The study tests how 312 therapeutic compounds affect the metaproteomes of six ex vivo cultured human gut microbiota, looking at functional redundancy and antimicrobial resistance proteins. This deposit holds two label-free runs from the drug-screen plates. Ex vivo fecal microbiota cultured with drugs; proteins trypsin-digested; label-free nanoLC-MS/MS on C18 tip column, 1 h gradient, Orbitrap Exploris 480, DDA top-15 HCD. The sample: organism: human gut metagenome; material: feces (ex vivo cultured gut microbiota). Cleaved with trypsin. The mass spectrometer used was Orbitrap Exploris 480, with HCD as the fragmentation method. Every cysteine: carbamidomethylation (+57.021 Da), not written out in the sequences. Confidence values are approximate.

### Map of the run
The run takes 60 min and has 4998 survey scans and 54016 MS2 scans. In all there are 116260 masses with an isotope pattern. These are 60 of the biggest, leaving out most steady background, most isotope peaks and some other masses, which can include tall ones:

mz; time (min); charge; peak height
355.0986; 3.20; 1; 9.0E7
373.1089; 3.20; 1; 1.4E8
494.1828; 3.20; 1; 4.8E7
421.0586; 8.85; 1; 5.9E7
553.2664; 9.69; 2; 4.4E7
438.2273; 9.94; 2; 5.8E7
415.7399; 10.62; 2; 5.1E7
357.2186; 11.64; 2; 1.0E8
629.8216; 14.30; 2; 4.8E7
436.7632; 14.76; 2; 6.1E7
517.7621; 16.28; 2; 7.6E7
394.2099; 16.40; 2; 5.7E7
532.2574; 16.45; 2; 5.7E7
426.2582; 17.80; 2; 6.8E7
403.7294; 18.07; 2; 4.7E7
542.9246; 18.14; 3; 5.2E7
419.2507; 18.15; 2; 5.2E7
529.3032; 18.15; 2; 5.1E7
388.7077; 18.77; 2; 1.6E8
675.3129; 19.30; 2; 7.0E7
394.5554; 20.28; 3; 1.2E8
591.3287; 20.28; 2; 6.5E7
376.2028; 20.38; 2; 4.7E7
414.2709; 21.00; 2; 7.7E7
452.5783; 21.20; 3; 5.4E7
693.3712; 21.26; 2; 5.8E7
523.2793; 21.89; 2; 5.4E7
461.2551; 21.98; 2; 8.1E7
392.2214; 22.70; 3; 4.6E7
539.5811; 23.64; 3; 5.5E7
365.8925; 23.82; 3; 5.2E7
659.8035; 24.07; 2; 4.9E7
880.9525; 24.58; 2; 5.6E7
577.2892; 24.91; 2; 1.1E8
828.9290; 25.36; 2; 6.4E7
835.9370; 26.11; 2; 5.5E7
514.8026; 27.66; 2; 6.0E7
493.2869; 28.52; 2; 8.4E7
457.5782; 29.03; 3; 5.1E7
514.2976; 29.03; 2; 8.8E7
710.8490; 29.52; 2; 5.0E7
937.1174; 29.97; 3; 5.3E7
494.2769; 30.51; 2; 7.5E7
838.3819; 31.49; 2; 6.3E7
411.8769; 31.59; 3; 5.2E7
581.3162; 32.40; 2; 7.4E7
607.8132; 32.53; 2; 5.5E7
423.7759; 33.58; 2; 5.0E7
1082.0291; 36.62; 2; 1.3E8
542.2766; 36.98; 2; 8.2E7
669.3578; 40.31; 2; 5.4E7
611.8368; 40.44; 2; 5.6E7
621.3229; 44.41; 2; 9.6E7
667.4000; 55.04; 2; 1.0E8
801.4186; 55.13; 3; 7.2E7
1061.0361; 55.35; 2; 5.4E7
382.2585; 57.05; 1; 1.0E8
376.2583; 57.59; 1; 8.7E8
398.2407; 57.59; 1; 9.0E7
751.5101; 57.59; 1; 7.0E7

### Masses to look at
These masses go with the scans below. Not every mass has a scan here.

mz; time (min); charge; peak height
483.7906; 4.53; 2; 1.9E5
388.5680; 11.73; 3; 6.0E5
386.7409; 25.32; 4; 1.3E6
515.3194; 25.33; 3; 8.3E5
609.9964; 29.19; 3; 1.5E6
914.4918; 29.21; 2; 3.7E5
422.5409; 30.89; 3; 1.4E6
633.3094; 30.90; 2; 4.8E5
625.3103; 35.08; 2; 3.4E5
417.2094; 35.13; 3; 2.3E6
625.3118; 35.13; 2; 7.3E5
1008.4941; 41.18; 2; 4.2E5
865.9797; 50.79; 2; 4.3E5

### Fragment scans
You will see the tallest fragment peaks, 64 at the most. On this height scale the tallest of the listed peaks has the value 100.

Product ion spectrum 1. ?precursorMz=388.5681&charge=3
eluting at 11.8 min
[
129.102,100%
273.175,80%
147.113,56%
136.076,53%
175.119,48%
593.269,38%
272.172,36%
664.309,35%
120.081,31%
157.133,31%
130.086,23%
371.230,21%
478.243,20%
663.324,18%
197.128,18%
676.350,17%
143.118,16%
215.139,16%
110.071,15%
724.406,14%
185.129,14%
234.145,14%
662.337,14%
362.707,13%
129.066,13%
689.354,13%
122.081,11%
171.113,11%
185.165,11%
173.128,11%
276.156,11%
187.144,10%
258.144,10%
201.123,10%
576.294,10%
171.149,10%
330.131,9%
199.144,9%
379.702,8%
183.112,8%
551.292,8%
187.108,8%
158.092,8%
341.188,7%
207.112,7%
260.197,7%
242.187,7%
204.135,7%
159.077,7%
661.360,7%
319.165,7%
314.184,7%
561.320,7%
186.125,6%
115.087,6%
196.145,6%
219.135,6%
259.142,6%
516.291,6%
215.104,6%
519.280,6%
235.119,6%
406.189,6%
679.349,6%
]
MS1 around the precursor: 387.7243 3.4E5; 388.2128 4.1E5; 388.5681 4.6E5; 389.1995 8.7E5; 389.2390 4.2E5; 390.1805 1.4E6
Assignment: GAVVLPHGTGKK
Assignment confidence: 90%
Could also be: none
Explained peaks: imm(H) 110.071, b2 129.066, y1-H2O 129.102, y1-NH3 130.086, y1 147.113, y6^2 314.184, y7^2 362.707, y7 724.406

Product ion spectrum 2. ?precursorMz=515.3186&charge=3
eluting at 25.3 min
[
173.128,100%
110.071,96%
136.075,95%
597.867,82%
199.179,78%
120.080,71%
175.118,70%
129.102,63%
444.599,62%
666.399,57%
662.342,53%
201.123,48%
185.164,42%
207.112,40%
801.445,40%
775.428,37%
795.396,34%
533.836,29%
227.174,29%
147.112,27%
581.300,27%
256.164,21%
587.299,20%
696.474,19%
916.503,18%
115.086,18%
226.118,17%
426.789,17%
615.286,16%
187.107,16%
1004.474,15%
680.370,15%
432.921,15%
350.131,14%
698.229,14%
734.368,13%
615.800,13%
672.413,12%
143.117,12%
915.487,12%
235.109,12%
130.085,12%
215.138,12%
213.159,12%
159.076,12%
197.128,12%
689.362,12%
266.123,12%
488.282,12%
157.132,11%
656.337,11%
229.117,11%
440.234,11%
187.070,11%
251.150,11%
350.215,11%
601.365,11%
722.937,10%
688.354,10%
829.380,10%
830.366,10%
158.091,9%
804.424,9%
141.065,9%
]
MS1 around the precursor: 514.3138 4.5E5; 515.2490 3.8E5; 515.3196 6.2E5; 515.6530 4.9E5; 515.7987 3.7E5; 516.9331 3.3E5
Assignment: VLHQVDRPVLIVR
Assignment confidence: 99%
Could also be: none
Explained peaks: imm(H) 110.071, y1-NH3 158.091, y1 175.118, a2 185.164, b2 213.159, b3 350.215, y7^2 426.789, y11^3 444.599, y9^2 533.836, y10^2 597.867, y11^2 666.399, y6 696.474, y12^2 722.937

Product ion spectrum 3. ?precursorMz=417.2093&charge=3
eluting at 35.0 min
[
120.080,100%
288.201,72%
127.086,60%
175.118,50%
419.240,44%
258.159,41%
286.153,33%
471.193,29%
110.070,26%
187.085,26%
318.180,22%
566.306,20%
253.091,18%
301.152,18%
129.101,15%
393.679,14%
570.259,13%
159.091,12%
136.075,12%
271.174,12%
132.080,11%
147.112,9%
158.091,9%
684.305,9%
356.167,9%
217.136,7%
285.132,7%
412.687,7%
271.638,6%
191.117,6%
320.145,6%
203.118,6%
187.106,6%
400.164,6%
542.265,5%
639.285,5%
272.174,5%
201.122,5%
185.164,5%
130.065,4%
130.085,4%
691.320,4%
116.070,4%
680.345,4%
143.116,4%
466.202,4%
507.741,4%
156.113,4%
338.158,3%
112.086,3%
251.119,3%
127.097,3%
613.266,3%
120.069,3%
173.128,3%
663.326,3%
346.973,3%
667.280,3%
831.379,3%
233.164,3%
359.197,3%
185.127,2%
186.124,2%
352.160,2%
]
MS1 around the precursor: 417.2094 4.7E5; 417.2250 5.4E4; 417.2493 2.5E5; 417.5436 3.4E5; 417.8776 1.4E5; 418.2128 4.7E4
Assignment: AFHDVNFMLR
Assignment confidence: 99%
Could also be: none
Explained peaks: imm(H) 110.070, imm(R-NH3) 112.086, imm(F) 120.080, y1-NH3 158.091, y1 175.118, a2 191.117, int HD 253.091, y2-NH3 271.174, int FH 285.132, y2 288.201, b3-H2O 338.158, int HDV 352.160, b3 356.167, y3 419.240, int HDVN 466.202, b4 471.193, y8-NH3^2 507.741, a5 542.265, y4 566.306, b5 570.259, y5-NH3 663.326, b6-NH3 667.280, y5 680.345, b6 684.305, b7 831.379

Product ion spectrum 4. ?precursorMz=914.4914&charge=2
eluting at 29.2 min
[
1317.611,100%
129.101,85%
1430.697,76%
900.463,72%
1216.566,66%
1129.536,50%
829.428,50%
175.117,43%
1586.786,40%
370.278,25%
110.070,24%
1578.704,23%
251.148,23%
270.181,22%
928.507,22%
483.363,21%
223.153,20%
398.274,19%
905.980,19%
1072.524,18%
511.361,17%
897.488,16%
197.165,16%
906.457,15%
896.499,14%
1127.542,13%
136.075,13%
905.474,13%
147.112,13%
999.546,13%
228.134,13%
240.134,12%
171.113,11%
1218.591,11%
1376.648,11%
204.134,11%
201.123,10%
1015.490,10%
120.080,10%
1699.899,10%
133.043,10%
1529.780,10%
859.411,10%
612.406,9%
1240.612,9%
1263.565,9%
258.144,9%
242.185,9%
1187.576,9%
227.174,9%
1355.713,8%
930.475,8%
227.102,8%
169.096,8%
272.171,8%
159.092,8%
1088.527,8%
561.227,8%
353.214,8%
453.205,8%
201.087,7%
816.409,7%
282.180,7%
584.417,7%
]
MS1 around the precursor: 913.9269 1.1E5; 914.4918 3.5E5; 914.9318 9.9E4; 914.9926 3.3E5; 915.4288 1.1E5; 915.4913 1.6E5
Assignment: KIGVLTSGGDAPGMNAAIR
Assignment confidence: 99%
Could also be: none
Explained peaks: int AP 169.096, int IG 171.113, y1 175.117, b2 242.185, int IGV 270.181, b3-NH3 282.180, a4 370.278, b4 398.274, a5 483.363, b5 511.361, b6 612.406, y8 829.428, y9 900.463, precursor-H2O^2 905.474, precursor-NH3^2 905.980, b10 928.507, b11 999.546, y10 1015.490, y11 1072.524, y12 1129.536, y13 1216.566, y14 1317.611, y15 1430.697, y16 1529.780, y17 1586.786, y18 1699.899

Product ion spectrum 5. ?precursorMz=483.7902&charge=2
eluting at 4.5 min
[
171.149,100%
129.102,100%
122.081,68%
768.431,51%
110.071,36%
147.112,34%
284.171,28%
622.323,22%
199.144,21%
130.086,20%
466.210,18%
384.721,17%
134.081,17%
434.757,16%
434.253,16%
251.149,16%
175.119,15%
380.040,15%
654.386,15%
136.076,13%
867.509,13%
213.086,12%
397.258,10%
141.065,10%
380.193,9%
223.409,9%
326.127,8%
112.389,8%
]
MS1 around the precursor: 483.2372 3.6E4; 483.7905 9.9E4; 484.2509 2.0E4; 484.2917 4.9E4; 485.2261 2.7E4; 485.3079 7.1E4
Assignment: VVNKELHK
Assignment confidence: 99%
Could also be: none
Explained peaks: imm(H) 110.071, y1-H2O 129.102, y1-NH3 130.086, y1 147.112, a2 171.149, b2 199.144, int LH 251.149, y2 284.171, int ELH 380.193, y6^2 384.721, y3 397.258, y7^2 434.253, y7^2+i 434.757, y5 654.386, y6 768.431, y7 867.509

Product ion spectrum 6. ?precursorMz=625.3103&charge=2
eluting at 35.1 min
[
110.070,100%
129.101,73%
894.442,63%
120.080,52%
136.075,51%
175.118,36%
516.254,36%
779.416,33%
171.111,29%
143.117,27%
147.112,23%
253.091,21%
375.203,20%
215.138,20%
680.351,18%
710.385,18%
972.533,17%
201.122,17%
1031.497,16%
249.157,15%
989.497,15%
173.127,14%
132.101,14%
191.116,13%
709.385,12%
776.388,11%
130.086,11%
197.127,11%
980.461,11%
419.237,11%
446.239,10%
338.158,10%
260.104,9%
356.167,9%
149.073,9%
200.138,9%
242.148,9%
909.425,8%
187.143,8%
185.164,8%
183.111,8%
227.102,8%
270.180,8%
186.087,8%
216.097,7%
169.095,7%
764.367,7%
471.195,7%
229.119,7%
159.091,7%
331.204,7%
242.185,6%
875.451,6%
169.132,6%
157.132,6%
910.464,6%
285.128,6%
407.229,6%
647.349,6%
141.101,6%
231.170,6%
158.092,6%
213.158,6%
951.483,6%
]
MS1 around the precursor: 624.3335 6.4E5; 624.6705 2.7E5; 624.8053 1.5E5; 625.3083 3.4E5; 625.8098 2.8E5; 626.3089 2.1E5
Same neutral mass as scan 3, in a different charge state and at about the same time. The peaks in common include scan 3's b3, b4, y1, y3 and y5.
Assignment: AFHDVNFMLR
Assignment confidence: 99%
Could also be: none
Explained peaks: imm(H) 110.070, imm(F) 120.080, y1-NH3 158.092, y1 175.118, a2 191.116, b3-H2O 338.158, b3 356.167, y3 419.237, b4 471.195, y8^2 516.254, y5 680.351, y6 779.416, y7 894.442, y8 1031.497

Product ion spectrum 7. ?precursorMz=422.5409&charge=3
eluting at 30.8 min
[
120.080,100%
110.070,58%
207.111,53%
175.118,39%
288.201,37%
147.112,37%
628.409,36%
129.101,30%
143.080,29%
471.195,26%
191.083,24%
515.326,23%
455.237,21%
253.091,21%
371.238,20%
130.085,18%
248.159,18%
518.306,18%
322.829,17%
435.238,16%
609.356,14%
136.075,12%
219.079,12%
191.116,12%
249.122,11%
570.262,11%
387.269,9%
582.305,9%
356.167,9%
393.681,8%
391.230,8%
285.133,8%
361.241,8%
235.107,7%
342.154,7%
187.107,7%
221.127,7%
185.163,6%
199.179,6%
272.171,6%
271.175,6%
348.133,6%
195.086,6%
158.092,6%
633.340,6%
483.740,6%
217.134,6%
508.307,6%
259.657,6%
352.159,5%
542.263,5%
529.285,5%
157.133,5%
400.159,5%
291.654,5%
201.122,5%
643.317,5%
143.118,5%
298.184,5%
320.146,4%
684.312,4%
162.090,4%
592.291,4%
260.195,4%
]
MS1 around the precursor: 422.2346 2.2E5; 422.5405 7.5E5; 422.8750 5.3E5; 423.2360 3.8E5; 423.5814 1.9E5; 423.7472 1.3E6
Relative to scan 3, the neutral mass is about 15.99 Da heavier. Shared peaks include scan 3's b3, b4, b5, b6, y1 and y2. Moved by the same mass: that scan's y3 to 435.238, y4 to 582.305.
Assignment: AFHDVNFM[Oxidation]LR
Assignment confidence: 99%
Could also be: none
Explained peaks: imm(H) 110.070, imm(F) 120.080, y1-NH3 158.092, y1 175.118, a2 191.116, y4-CH4SO^2 259.657, y2-NH3 271.175, y2 288.201, y4^2 291.654, int HDV 352.159, b3 356.167, y3-CH4SO 371.238, int FHD 400.159, y3 435.238, b4 471.195, y4-CH4SO 518.306, b5 570.262, y4 582.305, b6 684.312

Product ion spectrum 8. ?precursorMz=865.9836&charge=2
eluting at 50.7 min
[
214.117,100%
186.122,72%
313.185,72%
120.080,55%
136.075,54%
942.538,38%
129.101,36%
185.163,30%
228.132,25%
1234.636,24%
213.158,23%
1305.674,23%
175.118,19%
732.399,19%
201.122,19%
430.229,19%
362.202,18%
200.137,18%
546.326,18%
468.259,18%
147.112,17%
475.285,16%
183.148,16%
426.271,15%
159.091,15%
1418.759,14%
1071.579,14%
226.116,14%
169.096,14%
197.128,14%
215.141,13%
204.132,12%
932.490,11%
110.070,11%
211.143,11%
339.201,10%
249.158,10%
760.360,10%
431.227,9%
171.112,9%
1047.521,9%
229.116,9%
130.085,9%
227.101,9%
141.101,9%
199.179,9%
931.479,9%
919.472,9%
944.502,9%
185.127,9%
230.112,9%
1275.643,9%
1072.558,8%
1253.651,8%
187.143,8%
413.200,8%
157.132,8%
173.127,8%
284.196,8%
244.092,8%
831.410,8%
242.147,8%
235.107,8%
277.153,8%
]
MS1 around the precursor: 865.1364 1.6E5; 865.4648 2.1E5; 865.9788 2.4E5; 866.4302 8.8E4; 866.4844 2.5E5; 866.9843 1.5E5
Assignment: NVVIAYEPIWAIGTGK
Assignment confidence: 99%
Could also be: none
Explained peaks: y1-H2O 129.101, y1-NH3 130.085, imm(Y) 136.075, y1 147.112, int IA-CO 157.132, imm(W) 159.091, int IG 171.112, int PI-CO 183.148, int IA 185.127, int VI-CO 185.163, a2 186.122, y2 204.132, int PI 211.143, int VI 213.158, b2 214.117, int EP 227.101, int AY 235.107, int AIG 242.147, int VIA 284.196, b3 313.185, y4 362.202, b4 426.271, int PIWA 468.259, y5 475.285, y6 546.326, y7 732.399, y9 942.538, y10 1071.579, y11 1234.636, y12 1305.674, y13 1418.759

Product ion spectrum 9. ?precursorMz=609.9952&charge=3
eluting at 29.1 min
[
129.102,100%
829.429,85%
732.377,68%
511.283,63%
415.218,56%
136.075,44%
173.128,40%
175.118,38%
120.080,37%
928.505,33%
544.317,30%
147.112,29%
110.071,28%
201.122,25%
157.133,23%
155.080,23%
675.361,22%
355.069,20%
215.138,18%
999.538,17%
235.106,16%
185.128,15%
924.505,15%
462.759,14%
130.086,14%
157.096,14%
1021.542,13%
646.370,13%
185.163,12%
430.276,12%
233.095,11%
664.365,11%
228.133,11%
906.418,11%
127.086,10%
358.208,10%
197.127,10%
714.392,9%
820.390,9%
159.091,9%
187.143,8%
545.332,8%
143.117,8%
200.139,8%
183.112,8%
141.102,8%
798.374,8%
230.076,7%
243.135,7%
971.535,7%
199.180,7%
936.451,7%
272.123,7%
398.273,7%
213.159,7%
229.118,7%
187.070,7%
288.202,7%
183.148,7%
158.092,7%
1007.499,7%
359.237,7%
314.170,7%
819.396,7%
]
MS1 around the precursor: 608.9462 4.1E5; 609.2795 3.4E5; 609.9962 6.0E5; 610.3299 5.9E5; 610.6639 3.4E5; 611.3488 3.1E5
Same neutral mass as scan 4, in a different charge state and at about the same time. Shared peaks include scan 4's b4, b10, b11, y1 and y8.
Assignment: KIGVLTSGGDAPGMNAAIR
Assignment confidence: 99%
Could also be: none
Explained peaks: b3-H2O^2 141.102, y1-NH3 158.092, y1 175.118, int GGD 230.076, y2 288.202, y3 359.237, b4 398.273, y8^2 415.218, y4 430.276, y5 544.317, y6 675.361, y7 732.377, y8 829.429, b10 928.505, b11 999.538

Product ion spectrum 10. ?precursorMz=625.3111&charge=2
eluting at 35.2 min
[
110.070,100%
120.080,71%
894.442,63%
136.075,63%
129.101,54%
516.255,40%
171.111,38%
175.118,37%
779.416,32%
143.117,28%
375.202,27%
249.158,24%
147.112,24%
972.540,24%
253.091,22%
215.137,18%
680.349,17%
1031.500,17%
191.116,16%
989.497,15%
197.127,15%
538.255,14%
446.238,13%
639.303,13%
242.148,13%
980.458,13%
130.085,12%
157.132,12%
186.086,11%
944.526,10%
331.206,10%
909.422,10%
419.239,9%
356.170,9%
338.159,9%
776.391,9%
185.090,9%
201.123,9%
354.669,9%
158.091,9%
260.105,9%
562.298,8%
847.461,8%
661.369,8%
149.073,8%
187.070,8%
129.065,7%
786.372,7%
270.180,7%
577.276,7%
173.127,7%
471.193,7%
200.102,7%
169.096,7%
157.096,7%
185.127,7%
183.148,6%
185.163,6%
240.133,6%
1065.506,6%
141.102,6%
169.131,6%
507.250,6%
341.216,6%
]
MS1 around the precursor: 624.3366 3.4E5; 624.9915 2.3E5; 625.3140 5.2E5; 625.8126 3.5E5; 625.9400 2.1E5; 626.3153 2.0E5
Same neutral mass as scan 3, at another charge and at about the same time. Shared peaks include scan 3's b3, b4, y1, y3 and y5.
Assignment: AFHDVNFMLR
Assignment confidence: 99%
Could also be: none
Explained peaks: imm(H) 110.070, imm(F) 120.080, y1-NH3 158.091, y1 175.118, a2 191.116, int HD 253.091, b3-H2O 338.159, b3 356.170, y3 419.239, b4 471.193, y8-H2O^2 507.250, y8^2 516.255, b9^2 538.255, y5 680.349, y6 779.416, y7 894.442, y8 1031.500

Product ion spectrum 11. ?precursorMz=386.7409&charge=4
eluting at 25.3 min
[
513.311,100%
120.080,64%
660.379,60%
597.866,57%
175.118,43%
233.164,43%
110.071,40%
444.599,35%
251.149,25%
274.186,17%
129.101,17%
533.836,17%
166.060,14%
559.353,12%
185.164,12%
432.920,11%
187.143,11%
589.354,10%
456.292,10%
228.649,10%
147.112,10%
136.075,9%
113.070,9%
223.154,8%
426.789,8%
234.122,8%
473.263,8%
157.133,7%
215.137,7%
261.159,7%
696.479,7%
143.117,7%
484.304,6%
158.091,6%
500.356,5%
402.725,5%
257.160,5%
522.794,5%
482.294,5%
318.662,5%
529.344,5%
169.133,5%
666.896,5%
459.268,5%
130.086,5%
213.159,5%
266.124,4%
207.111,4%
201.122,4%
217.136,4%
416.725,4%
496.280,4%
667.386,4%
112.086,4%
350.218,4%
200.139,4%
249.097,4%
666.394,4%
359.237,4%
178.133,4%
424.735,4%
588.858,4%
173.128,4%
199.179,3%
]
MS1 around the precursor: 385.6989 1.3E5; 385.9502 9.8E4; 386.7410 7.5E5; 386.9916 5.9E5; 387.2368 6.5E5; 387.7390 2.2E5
Same neutral mass as scan 2, at another charge and at about the same time. The peaks in common include that scan's b3, y1, y6, y7^2, y9^2, y10^2, y11^2 and y11^3.
Assignment: VLHQVDRPVLIVR
Assignment confidence: 99%
Could also be: none
Explained peaks: imm(H) 110.071, imm(R-NH3) 112.086, y1-NH3 158.091, y1 175.118, a2 185.164, b2 213.159, y2-NH3 257.160, y2 274.186, b3 350.218, b7^2 424.735, y7^2 426.789, y11^3 444.599, b8^2 473.263, y12^3 482.294, y8^2 484.304, y4 500.356, b9^2 522.794, y9^2 533.836, y10-H2O^2 588.858, y10-NH3^2 589.354, y10^2 597.866, y11^2 666.394, y11^2+i 666.896, y6 696.479

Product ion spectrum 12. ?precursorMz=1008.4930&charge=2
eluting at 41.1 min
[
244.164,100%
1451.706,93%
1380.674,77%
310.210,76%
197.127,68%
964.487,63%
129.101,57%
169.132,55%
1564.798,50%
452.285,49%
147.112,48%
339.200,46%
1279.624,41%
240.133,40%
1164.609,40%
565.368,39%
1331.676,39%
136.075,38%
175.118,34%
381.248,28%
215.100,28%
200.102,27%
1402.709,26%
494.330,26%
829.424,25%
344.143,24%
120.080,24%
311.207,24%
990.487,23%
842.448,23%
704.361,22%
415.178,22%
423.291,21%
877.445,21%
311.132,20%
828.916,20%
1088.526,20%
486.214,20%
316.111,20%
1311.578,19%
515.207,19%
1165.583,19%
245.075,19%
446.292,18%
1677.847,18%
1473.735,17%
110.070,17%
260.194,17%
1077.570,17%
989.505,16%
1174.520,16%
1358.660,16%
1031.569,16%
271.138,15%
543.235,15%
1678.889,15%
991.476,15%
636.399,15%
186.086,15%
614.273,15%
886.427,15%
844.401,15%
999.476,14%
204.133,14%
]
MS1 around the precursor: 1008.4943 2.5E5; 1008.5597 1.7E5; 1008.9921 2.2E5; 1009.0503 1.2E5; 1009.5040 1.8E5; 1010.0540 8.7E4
Assignment: VDEAQAAGADFVGGEELIPK
Assignment confidence: 90%
Could also be: none
Explained peaks: imm(F) 120.080, y1-H2O 129.101, y1 147.112, int AAG 200.102, b2 215.100, y2 244.164, int AQA 271.138, int DEA 316.111, b3 344.143, b4 415.178, b5 543.235, b6 614.273, y8 842.448, precursor-H2O^2 999.476, b12 1174.520, y13 1331.676, y14 1402.709, y15 1473.735

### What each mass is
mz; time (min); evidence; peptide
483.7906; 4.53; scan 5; VVNKELHK
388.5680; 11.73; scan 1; GAVVLPHGTGKK
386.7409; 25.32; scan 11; VLHQVDRPVLIVR
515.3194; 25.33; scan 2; VLHQVDRPVLIVR
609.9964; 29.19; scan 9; KIGVLTSGGDAPGMNAAIR
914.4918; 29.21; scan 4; KIGVLTSGGDAPGMNAAIR
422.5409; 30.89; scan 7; AFHDVNFM[Oxidation]LR
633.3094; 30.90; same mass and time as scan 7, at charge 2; AFHDVNFM[Oxidation]LR
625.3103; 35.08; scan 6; AFHDVNFMLR
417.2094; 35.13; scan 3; AFHDVNFMLR
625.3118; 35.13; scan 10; AFHDVNFMLR
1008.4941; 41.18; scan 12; VDEAQAAGADFVGGEELIPK
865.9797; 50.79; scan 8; NVVIAYEPIWAIGTGK